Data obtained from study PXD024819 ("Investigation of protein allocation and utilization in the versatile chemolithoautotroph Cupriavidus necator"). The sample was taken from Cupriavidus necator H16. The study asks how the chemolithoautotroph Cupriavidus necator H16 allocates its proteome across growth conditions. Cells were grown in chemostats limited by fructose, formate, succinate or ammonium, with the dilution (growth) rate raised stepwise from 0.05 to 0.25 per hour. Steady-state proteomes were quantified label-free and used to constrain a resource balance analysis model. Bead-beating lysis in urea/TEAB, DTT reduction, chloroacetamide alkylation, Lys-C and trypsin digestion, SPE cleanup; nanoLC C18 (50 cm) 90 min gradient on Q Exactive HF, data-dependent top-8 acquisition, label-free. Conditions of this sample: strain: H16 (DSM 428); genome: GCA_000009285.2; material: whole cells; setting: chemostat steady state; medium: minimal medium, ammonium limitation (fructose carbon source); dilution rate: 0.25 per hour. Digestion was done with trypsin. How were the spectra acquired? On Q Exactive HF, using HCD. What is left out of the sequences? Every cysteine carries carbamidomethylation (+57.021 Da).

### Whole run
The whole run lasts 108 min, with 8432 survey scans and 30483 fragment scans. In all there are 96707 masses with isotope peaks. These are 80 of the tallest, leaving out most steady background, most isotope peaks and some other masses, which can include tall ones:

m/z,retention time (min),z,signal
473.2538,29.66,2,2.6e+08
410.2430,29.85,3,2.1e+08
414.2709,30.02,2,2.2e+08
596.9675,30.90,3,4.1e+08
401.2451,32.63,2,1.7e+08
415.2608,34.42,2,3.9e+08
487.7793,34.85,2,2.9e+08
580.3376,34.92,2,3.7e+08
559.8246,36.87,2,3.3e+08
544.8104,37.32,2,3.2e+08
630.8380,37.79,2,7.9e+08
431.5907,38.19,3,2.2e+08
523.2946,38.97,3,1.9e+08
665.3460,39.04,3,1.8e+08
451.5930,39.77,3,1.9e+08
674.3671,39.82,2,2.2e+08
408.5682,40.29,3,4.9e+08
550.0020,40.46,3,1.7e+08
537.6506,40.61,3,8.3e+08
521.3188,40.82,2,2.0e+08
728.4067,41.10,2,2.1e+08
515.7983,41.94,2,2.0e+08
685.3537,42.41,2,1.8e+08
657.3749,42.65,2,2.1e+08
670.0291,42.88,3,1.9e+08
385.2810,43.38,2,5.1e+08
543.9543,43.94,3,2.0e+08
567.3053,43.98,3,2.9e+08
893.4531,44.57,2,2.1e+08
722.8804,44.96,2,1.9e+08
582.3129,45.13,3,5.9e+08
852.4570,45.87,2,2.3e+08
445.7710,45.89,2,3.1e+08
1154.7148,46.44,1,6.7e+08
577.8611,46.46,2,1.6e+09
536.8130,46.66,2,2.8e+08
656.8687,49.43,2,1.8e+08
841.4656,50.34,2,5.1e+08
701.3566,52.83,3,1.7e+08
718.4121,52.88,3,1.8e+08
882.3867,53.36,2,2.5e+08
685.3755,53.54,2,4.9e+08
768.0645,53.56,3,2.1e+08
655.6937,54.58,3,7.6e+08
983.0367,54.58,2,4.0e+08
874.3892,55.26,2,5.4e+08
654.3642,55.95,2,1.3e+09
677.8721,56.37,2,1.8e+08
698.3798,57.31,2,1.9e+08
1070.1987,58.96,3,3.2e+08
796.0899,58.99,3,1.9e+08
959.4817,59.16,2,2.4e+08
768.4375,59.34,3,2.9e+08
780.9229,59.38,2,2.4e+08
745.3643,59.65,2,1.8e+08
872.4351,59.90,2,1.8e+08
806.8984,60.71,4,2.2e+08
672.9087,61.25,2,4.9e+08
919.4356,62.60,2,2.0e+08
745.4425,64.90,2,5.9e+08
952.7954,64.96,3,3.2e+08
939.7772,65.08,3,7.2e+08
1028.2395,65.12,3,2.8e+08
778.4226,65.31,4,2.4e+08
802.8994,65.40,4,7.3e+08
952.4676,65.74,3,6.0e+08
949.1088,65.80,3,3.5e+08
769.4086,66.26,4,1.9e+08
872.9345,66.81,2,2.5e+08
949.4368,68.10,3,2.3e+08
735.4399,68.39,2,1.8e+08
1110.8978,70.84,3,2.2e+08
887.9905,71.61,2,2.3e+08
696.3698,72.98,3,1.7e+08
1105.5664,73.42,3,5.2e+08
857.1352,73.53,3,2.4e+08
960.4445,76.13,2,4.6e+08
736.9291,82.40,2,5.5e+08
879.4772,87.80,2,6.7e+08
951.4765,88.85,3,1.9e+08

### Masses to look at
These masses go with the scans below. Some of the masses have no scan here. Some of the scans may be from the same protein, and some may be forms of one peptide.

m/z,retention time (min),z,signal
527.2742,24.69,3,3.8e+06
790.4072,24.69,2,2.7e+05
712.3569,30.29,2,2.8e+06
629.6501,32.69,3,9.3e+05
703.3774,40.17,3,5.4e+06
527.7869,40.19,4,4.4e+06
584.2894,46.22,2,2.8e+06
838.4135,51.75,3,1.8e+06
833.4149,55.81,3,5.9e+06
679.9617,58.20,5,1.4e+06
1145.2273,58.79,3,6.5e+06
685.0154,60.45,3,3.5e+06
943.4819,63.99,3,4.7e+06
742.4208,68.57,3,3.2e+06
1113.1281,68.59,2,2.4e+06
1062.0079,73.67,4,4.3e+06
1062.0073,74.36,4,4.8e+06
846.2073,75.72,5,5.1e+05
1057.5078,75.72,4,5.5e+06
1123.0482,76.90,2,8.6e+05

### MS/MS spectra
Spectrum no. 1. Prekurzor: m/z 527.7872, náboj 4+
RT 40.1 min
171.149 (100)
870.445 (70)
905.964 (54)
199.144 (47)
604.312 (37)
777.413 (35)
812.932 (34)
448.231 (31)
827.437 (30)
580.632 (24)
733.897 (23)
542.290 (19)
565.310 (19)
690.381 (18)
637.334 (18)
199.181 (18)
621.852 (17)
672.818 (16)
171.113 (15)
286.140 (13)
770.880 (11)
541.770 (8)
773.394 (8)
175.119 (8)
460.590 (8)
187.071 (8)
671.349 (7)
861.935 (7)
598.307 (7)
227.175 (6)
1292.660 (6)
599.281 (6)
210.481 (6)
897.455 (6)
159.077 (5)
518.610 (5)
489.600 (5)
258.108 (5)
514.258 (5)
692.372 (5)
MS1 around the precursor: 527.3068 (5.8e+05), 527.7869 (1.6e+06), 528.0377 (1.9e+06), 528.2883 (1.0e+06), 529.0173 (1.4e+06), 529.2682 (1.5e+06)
Peptide call: VVVADASSHILSRPIDWSR, secure, 99%
Assigned peaks:
ion	m/z
int(AS)	159.077
int(VA)	171.113
a2	171.149
y1	175.119
int(AD)	187.071
b2	199.144
int(IL-CO)	199.181
int(IL)	227.175
int(ADA)	258.108
int(VAD)	286.140
y3	448.231
y11+++	460.590
y12+++	489.600
y13+++	518.610
y14+++	542.290
y9++	565.310
y15+++	580.632
int(PIDWS)	599.281
y16+++	604.312
y10++	621.852
y17+++	637.334
y11++	690.381
y12++	733.897
y6	773.394
y13++	777.413
y14++	812.932
y15-NH3++	861.935
y15++	870.445
y16-NH3++	897.455
y16++	905.964

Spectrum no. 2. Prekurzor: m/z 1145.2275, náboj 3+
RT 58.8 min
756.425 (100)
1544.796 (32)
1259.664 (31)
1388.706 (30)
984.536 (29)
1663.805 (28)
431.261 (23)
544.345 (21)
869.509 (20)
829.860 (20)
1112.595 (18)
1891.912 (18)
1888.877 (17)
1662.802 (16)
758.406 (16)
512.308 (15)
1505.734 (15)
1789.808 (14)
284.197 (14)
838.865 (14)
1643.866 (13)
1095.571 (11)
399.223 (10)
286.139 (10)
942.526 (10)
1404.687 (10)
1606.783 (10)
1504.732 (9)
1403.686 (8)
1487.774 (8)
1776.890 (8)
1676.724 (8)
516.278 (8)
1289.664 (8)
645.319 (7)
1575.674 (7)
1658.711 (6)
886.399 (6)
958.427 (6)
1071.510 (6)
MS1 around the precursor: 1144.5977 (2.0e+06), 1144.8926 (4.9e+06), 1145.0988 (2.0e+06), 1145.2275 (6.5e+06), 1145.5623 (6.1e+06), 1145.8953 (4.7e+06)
Peptide call: LSDDAGYVHLCTNETIVGVEFQDIPDIGQVK selected as M+1, secure, 99%
Assigned peaks:
ion	m/z
int(GVE)	286.139
y4	431.261
y5	544.345
y7	756.425
b15-H2O++	829.860
b15++	838.865
y8	869.509
b16-H2O++	886.399
b9	958.427
y9	984.536
b10	1071.510
y10-NH3	1095.571
y10	1112.595
y11	1259.664
y12	1388.706
y13	1487.774
y14	1544.796
b14	1575.674
y15	1643.866
b15-H2O	1658.711
b15	1676.724
b16	1789.808
b17	1888.877

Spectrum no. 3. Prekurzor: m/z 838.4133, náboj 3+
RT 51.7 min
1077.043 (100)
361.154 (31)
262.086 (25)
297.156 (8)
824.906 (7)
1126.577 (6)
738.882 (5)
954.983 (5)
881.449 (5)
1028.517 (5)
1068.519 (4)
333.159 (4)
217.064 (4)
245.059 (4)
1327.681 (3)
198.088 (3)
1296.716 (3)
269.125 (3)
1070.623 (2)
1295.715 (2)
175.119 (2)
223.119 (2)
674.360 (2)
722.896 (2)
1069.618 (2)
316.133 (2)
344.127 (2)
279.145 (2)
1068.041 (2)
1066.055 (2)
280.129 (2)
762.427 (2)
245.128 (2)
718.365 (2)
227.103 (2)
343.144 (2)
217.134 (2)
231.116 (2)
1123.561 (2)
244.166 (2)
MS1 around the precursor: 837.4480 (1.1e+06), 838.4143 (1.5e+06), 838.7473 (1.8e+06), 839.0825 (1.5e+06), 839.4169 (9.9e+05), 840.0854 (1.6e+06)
Peptide call: M[Oxidation]NVPFFLGDESRNEVFLQQAR, secure, 99%
Assigned peaks:
ion	m/z
y1	175.119
b2-CH4SO	198.088
int(PF-CO)	217.134
b2-NH3	245.059
int(PF)	245.128
b2	262.086
b3-CH4SO	297.156
a3	333.159
b3-H2O	343.144
b3-NH3	344.127
b3	361.154
y11++	674.360
y18+++	718.365
y12++	738.882
y6	762.427
y14++	824.906
y15++	881.449
y16++	954.983
y17++	1028.517
y18-H2O++	1068.041
y18++	1077.043
y19++	1126.577

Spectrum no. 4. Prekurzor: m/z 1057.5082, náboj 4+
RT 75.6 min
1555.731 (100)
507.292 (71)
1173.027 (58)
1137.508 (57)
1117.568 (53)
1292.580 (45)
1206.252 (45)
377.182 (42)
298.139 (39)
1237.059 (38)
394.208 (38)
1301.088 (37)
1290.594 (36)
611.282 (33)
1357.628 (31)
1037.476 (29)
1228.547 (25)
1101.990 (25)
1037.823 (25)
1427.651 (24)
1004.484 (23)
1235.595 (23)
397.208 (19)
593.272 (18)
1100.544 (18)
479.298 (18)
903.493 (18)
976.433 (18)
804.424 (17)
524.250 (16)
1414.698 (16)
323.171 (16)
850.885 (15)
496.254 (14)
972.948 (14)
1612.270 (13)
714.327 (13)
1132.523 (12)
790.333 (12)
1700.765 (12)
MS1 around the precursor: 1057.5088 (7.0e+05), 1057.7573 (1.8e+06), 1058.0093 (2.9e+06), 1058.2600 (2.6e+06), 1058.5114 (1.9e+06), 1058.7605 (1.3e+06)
Peptide call: VYNFSPGPAALPAEVLQQAAEEMLSWHGTGVSVMEMSHR, secure, 99%
Assigned peaks:
ion	m/z
int(PAE)	298.139
int(PGPA)	323.171
b3	377.182
int(PGPAA)	394.208
int(PAEV)	397.208
a4	496.254
int(PGPAAL)	507.292
b4	524.250
b5-H2O	593.272
b5	611.282
y13++	714.327
y6	790.333
y15++	850.885
y17++	972.948
y8	976.433
b10	1004.484
y18++	1037.476
b11-NH3	1100.544
y19++	1101.990
b11	1117.568
y10	1132.523
y20++	1137.508
y21++	1173.027
y34+++	1206.252
y22-NH3++	1228.547
y22++	1237.059
y12	1290.594
y23-NH3++	1292.580
y23++	1301.088
y24++	1357.628
b14	1414.698
y13	1427.651
y28++	1555.731
y29++	1612.270
y15	1700.765

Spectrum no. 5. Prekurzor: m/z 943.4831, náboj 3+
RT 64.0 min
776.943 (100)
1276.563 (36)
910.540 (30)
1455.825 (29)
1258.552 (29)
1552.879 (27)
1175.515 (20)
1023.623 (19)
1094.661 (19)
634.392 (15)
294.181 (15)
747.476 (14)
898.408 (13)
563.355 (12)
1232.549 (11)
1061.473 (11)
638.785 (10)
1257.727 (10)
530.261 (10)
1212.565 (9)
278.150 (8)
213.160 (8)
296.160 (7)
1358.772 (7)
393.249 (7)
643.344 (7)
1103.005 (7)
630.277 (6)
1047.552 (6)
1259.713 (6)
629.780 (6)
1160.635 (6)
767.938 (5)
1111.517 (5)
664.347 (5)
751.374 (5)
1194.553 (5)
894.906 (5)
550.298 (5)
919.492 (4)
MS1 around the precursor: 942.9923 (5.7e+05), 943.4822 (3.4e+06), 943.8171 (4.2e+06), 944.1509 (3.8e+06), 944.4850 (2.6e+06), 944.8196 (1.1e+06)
Peptide call: LVAEHNSM[Oxidation]YNTPPTYAIYIAGLVFK, secure, 99%
Assigned peaks:
ion	m/z
b2	213.160
int(TPP-H2O)	278.150
y2	294.181
int(TPP)	296.160
y3	393.249
int(PPTYA)	530.261
b5	550.298
y5	563.355
b11-H2O++	629.780
b11-NH3++	630.277
y6	634.392
b11++	638.785
int(PPTYAI)	643.344
b6	664.347
y7	747.476
b7	751.374
y14-H2O++	767.938
y14++	776.943
b16-NH3++	894.906
b8	898.408
y8	910.540
y9	1023.623
b9	1061.473
y10	1094.661
b10-CH4SO	1111.517
b10	1175.515
b11-CH4SO	1212.565
y11	1257.727
b11-H2O	1258.552
b11	1276.563
y12	1358.772
y13	1455.825
y14	1552.879

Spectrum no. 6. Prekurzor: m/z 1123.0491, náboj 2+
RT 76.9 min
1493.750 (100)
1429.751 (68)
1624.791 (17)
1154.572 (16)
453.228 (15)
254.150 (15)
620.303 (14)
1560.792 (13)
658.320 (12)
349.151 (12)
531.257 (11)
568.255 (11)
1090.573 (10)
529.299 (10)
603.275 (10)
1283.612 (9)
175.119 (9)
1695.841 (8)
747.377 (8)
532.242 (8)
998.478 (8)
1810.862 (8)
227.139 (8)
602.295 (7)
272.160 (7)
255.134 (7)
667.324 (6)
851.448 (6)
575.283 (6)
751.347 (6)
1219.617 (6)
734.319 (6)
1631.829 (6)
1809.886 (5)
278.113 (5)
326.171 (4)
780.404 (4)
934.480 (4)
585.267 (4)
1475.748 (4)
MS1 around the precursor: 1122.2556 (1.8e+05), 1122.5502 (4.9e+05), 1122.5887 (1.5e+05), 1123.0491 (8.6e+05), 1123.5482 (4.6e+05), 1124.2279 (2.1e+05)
Peptide call: ASIYNAMPLEGVM[Oxidation]ALVDFMR selected as M+1, secure, 99%
Assigned peaks:
ion	m/z
y1	175.119
b3-H2O	254.150
b3	272.160
int(YN)	278.113
int(YNA)	349.151
y3	453.228
b5-H2O	531.257
b5-NH3	532.242
y4	568.255
b6-H2O	602.295
b6-NH3	603.275
b6	620.303
y5	667.324
b7-NH3	734.319
y13++	747.377
b7	751.347
y6	780.404
y7	851.448
y8-CH4SO	934.480
y8	998.478
y10-CH4SO	1090.573
y10	1154.572
y11-CH4SO	1219.617
y11	1283.612
y13-CH4SO	1429.751
y13-H2O	1475.748
y13	1493.750
y14-CH4SO	1560.792
y14	1624.791
y15-CH4SO	1631.829
y15	1695.841
y16	1809.886

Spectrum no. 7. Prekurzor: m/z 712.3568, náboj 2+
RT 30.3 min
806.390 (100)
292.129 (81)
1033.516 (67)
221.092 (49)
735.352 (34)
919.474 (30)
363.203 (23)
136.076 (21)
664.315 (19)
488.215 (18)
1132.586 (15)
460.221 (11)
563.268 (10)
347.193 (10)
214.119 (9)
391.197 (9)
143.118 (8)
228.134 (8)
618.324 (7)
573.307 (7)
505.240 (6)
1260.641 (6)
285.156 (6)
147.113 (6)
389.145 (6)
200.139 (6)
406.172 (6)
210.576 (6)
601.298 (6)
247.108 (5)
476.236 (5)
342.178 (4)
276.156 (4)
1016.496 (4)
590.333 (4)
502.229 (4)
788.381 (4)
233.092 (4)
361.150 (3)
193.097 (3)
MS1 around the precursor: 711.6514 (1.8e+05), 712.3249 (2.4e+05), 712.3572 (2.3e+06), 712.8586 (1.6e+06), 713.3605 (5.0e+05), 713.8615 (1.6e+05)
Peptide call: YGAVNIAATSEAEK, secure, 99%
Assigned peaks:
ion	m/z
imm Y	136.076
y1	147.113
a2	193.097
int(NI-CO)	200.139
int(VN)	214.119
b2	221.092
int(NI)	228.134
y2	276.156
int(AVN)	285.156
b3	292.129
int(GAVN)	342.178
y3	347.193
a4	363.203
b4	391.197
y4	476.236
b5-NH3	488.215
b5	505.240
y5	563.268
a6	590.333
b6-NH3	601.298
b6	618.324
y6	664.315
y7	735.352
y8-H2O	788.381
y8	806.390
y9	919.474
y10-NH3	1016.496
y10	1033.516
y11	1132.586
y13	1260.641

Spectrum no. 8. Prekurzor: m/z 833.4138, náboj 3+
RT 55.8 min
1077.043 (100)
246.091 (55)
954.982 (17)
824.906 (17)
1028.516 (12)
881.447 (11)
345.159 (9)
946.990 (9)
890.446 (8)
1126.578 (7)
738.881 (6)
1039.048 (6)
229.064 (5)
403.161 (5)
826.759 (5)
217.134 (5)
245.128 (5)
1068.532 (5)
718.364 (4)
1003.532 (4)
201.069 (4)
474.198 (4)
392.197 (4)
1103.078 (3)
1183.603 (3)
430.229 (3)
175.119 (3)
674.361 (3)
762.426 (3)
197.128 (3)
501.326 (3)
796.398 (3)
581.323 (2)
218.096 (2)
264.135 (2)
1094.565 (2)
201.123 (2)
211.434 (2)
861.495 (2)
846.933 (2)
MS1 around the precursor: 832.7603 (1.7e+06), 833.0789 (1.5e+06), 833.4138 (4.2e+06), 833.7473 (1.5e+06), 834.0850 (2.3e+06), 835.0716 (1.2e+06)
Peptide call: MNVPFFLGDESRNEVFLQQAR selected as M+1, secure, 99%
Assigned peaks:
ion	m/z
y1	175.119
int(VP)	197.128
int(PF-CO)	217.134
a2	218.096
b2-NH3	229.064
int(PF)	245.128
b2	246.091
b3	345.159
int(PFF)	392.197
y11++	674.361
y18+++	718.364
y12++	738.881
y6	762.426
y13++	796.398
y14++	824.906
y7	861.495
y15++	881.447
y16++	954.982
y17++	1028.516
y18-NH3++	1068.532
y18++	1077.043
y19++	1126.578
y20++	1183.603

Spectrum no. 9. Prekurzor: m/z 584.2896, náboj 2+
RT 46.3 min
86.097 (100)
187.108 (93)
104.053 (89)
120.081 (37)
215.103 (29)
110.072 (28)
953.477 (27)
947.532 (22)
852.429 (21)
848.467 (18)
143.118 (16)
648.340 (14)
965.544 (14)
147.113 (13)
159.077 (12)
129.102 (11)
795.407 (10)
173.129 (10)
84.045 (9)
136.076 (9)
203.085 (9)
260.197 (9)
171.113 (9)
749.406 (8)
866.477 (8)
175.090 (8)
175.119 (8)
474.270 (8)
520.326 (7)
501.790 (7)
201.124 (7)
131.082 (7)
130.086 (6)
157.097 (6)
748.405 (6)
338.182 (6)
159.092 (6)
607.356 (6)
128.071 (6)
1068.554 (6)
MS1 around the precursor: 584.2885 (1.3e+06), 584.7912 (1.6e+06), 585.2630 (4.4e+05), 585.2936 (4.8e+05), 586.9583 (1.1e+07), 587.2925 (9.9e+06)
Peptide call: DVTGFCVELK, secure, 99%
Assigned peaks:
ion	m/z
imm E-H2O	84.045
imm L/I	86.097
imm F	120.081
y1-H2O	129.102
y1-NH3	130.086
int(TG-CO)	131.082
y1	147.113
int(TG)	159.077
int(VT-CO)	173.129
a2	187.108
int(VT)	201.124
b2	215.103
y2	260.197
y5	648.340
y6	795.407
y7	852.429
y8	953.477

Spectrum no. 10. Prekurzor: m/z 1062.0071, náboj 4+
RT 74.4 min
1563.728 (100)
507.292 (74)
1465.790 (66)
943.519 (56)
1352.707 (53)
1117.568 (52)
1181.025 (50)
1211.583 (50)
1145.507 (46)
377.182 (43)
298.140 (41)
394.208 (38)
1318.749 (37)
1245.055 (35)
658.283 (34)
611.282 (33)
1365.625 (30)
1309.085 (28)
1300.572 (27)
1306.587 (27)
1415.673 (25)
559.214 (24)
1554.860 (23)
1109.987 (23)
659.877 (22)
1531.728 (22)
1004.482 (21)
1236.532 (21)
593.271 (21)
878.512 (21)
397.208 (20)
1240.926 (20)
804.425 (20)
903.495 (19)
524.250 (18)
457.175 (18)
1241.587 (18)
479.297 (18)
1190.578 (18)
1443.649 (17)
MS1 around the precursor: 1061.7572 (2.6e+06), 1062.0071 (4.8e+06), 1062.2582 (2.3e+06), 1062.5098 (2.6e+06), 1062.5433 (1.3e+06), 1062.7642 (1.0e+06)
Peptide call: VYNFSPGPAALPAEVLQQAAEEMLSWHGTGVSVM[Oxidation]EMSHR selected as M+2, uncertain, 60% or VYNFSPGPAALPAEVLQQAAEEMLSWHGTGVSVMEM[Oxidation]SHR selected as M+2, outside chance, 30%
The site of the modification is ambiguous.
Assigned peaks for the first candidate:
ion	m/z
int(PAE)	298.140
b3	377.182
int(PGPAA)	394.208
int(PAEV)	397.208
int(PGPAAL)	507.292
b4	524.250
b5-H2O	593.271
b5	611.282
b10	1004.482
y19++	1109.987
b11	1117.568
y20++	1145.507
y21++	1181.025
y34+++	1211.583
y22-NH3++	1236.532
y22++	1245.055
y23-NH3++	1300.572
y12	1306.587
y23++	1309.085
y24++	1365.625
y13	1443.649
y28-CH4SO++	1531.728
y28++	1563.728

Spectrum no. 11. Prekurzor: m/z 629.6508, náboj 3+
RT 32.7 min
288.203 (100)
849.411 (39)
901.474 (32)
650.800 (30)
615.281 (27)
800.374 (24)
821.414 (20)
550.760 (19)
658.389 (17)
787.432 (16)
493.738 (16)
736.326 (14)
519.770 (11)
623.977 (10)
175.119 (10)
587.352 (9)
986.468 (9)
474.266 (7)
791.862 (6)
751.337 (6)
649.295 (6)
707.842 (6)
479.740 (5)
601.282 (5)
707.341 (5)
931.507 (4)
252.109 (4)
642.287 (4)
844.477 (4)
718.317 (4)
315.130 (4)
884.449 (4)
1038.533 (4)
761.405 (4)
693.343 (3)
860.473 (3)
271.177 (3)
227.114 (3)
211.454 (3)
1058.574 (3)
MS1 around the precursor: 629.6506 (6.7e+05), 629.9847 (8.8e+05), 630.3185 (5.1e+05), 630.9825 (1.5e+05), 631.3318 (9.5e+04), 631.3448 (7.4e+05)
Peptide call: SREFESIHNEAIADLR, secure, 99%
Assigned peaks:
ion	m/z
y1	175.119
b2-NH3	227.114
int(HN)	252.109
y2-NH3	271.177
y2	288.203
int(NEA)	315.130
y4	474.266
b8++	493.738
y9++	519.770
b9++	550.760
y5	587.352
b10++	615.281
precursor-NH3+++	623.977
b11-NH3++	642.287
b5	649.295
b11++	650.800
y6	658.389
b12++	707.341
b12++ M+1	707.842
b6-H2O	718.317
b6	736.326
y7	787.432
b14-NH3++	791.862
b14++	800.374
a7	821.414
b7	849.411
y8-NH3	884.449
y8	901.474
b8	986.468
y9	1038.533

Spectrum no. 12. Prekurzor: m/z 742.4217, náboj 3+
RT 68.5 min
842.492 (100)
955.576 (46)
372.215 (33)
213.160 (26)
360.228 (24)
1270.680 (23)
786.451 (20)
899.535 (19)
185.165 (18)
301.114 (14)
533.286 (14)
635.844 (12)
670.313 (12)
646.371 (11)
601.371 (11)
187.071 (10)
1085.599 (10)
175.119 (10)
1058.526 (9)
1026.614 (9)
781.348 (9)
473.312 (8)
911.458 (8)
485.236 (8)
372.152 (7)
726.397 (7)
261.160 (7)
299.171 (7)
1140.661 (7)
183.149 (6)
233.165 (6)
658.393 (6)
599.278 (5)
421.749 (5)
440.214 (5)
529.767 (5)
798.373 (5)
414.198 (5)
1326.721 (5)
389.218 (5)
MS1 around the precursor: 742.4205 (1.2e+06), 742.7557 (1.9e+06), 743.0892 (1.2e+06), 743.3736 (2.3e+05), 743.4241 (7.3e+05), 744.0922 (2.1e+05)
Peptide call: VLFLQGGAIGENAIVPLNLMR, secure, 99%
Assigned peaks:
ion	m/z
y1	175.119
a2	185.165
int(GE)	187.071
b2	213.160
int(LF-CO)	233.165
int(LF)	261.160
int(LQG)	299.171
int(GEN)	301.114
b3	360.228
int(GENA)	372.152
y6++	372.215
int(FLQ)	389.218
int(IGEN)	414.198
y7++	421.749
b4	473.312
y4	533.286
b5	601.371
y5	646.371
b6	658.393
y6-NH3	726.397
b8	786.451
y7	842.492
b9	899.535
y8	955.576
y9	1026.614
b11	1085.599
y10	1140.661
b13	1270.680
y12	1326.721

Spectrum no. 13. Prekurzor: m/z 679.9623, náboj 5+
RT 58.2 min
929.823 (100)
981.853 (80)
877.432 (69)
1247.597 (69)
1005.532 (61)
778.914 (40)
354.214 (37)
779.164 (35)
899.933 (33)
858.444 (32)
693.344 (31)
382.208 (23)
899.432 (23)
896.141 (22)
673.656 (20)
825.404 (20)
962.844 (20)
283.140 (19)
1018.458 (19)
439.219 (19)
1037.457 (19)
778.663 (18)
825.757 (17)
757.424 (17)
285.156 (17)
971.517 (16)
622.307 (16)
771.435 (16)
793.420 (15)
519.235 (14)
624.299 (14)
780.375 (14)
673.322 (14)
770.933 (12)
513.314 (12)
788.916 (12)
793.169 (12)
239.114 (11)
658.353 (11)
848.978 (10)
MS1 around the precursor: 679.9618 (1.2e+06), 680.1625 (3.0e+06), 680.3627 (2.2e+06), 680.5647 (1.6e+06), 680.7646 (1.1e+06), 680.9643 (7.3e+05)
Peptide call: NIGPAGVTIVIVRDDLIGHAHPLCPSAFNWR, uncertain, 60% or NIGPAGVTIVIVRDDLLGHAHPLCPSAFNWR, outside chance, 30%
I/L variants: identical fragment masses.
Assigned peaks for the first candidate:
ion	m/z
int(GPAG)	283.140
b3	285.156
a4	354.214
b4	382.208
y7++	439.219
y8++	519.235
y4	622.307
y10++	624.299
y5	693.344
y6	780.375
y22+++	858.444
y7	877.432
y23+++	896.141
y24+++	929.823
y25+++	962.844
y26+++	981.853
y27+++	1005.532
y8	1037.457
y10	1247.597

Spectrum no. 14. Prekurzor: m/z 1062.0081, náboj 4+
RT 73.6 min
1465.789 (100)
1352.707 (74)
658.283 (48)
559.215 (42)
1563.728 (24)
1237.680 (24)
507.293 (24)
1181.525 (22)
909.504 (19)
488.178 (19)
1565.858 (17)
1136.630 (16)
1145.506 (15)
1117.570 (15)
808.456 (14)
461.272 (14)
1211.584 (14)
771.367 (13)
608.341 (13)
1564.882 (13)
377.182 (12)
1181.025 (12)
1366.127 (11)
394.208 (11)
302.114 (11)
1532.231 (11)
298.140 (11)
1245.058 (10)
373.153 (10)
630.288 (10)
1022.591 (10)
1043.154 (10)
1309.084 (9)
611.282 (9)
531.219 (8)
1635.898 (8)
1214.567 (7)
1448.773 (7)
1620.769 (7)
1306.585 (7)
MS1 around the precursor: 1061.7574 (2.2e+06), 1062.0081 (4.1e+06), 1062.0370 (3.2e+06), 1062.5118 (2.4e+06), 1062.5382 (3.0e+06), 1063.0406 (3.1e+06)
Peptide call: VYNFSPGPAALPAEVLQQAAEEMLSWHGTGVSVM[Oxidation]EMSHR selected as M+2, outside chance, 35% or VYNFSPGPAALPAEVLQQAAEEMLSWHGTGVSVMEM[Oxidation]SHR selected as M+2, outside chance, 20%
The site of the modification is ambiguous.
Assigned peaks for the first candidate:
ion	m/z
b3	377.182
b5	611.282
b11	1117.570
y20++	1145.506
y21++	1181.025
y21++ M+1	1181.525
y34+++	1211.584
y22++	1245.058
y12	1306.585
y23++	1309.084
y28++	1563.728

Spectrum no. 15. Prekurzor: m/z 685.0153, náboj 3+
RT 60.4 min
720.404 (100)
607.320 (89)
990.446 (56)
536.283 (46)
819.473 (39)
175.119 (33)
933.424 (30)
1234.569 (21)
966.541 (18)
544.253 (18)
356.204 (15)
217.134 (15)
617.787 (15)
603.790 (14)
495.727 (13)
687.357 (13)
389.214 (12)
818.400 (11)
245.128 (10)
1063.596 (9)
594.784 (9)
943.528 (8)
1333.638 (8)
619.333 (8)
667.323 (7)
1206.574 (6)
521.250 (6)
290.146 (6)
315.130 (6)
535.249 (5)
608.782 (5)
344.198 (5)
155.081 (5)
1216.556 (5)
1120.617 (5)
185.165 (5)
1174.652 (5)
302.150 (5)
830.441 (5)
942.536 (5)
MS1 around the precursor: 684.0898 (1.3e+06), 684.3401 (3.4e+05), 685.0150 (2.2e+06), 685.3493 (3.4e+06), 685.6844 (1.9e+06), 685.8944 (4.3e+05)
Peptide call: AQRPSFMDGPFVLAFVDR, secure, 98%
Assigned peaks:
ion	m/z
int(GP)	155.081
y1	175.119
int(PF-CO)	217.134
int(PF)	245.128
y2	290.146
int(GPF)	302.150
int(PFV)	344.198
b3	356.204
y3	389.214
b9++	495.727
b10-H2O++	535.249
y4	536.283
b10++	544.253
y5	607.320
b11-H2O++	608.782
b11++	617.787
b12++	667.323
b6	687.357
y6	720.404
b7	818.400
y7	819.473
b8	933.424
y8	966.541
b9	990.446
y9	1063.596
y10	1120.617
a11	1206.574
b11-H2O	1216.556
b11	1234.569
b12	1333.638

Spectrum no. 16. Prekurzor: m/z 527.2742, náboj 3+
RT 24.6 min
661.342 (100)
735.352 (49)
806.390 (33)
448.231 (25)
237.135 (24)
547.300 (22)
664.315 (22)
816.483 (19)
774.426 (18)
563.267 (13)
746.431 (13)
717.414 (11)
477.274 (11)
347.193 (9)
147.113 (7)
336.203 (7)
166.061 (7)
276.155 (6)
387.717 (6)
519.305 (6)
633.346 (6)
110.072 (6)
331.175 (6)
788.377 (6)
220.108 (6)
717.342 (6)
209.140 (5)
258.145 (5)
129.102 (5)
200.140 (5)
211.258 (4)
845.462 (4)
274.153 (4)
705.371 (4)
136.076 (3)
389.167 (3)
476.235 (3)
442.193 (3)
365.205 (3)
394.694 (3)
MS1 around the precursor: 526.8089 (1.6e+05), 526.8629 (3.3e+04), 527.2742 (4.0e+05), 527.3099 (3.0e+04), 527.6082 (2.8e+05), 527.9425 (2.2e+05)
Compared with scan 7, this peptide measures about 156.10 Da heavier. Shared peaks include scan 7's y1, y2, y3, y4, y5, y6, y7 and y8. Moved by the same mass: that scan's b3 to 448.231 (b4 here), b4 to 547.300 (b5 here), b5 to 661.342 (b6 here), b6 to 774.426 (b7 here).
Peptide call: RYGAVNIAATSEAEK, secure, 99%
Assigned peaks:
ion	m/z
y1-H2O	129.102
imm Y	136.076
y1	147.113
y2-H2O	258.145
b5++	274.153
y2	276.155
b6++	331.175
y3	347.193
b7++	387.717
int(ATSE)	389.167
y8-H2O++	394.694
b4	448.231
y4	476.235
a5	519.305
b5	547.300
y5	563.267
a6	633.346
b6	661.342
y6	664.315
y7	735.352
a7	746.431
b7	774.426
y8-H2O	788.377
y8	806.390
b8	845.462

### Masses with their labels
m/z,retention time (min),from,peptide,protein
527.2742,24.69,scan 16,RYGAVNIAATSEAEK,serC
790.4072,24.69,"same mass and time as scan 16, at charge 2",RYGAVNIAATSEAEK,serC
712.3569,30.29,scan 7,YGAVNIAATSEAEK,serC
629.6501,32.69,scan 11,SREFESIHNEAIADLR,serC
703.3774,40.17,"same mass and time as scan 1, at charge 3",VVVADASSHILSRPIDWSR,serC
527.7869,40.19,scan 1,VVVADASSHILSRPIDWSR,serC
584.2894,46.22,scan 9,DVTGFCVELK,Uncharacterized protein (Q0K6F3)
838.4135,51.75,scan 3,M[Oxidation]NVPFFLGDESRNEVFLQQAR,serC
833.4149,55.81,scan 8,MNVPFFLGDESRNEVFLQQAR selected as M+1,serC
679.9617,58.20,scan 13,NIGPAGVTIVIVRDDLIGHAHPLCPSAFNWR (I or L uncertain),serC
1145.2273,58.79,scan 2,LSDDAGYVHLCTNETIVGVEFQDIPDIGQVK selected as M+1,serC
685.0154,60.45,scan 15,AQRPSFMDGPFVLAFVDR,Uncharacterized protein (Q0K6F3)
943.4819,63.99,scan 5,LVAEHNSM[Oxidation]YNTPPTYAIYIAGLVFK,serC
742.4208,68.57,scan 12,VLFLQGGAIGENAIVPLNLMR,serC
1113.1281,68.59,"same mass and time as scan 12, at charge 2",VLFLQGGAIGENAIVPLNLMR,serC
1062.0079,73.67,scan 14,VYNFSPGPAALPAEVLQQAAEEMLSWHGTGVSVM[Oxidation]EMSHR selected as M+2 (only a guess),"serC, if the peptide is right"
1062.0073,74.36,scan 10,VYNFSPGPAALPAEVLQQAAEEMLSWHGTGVSVM[Oxidation]EMSHR selected as M+2 (site uncertain),serC
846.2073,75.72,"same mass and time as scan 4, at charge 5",VYNFSPGPAALPAEVLQQAAEEMLSWHGTGVSVMEMSHR,serC
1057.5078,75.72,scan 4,VYNFSPGPAALPAEVLQQAAEEMLSWHGTGVSVMEMSHR,serC
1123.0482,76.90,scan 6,ASIYNAMPLEGVM[Oxidation]ALVDFMR selected as M+1,serC

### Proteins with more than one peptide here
- Scans 1, 2, 3, 4, 5, 6, 7, 8, 10, 11, 12, 13 and 16: 11 peptides of Phosphoserine aminotransferase (serC, Q0KDI3). These scans cover residues 34-88, 99-119, 146-160, 172-202, 206-224, 235-290, 334-354 and 372-391 of its 398 residues. Scan 14 may belong here too.
- Scans 9 and 15: 2 peptides of Uncharacterized protein (H16_A3349, Q0K6F3). These scans cover residues 77-86 and 99-116 of its 244 residues.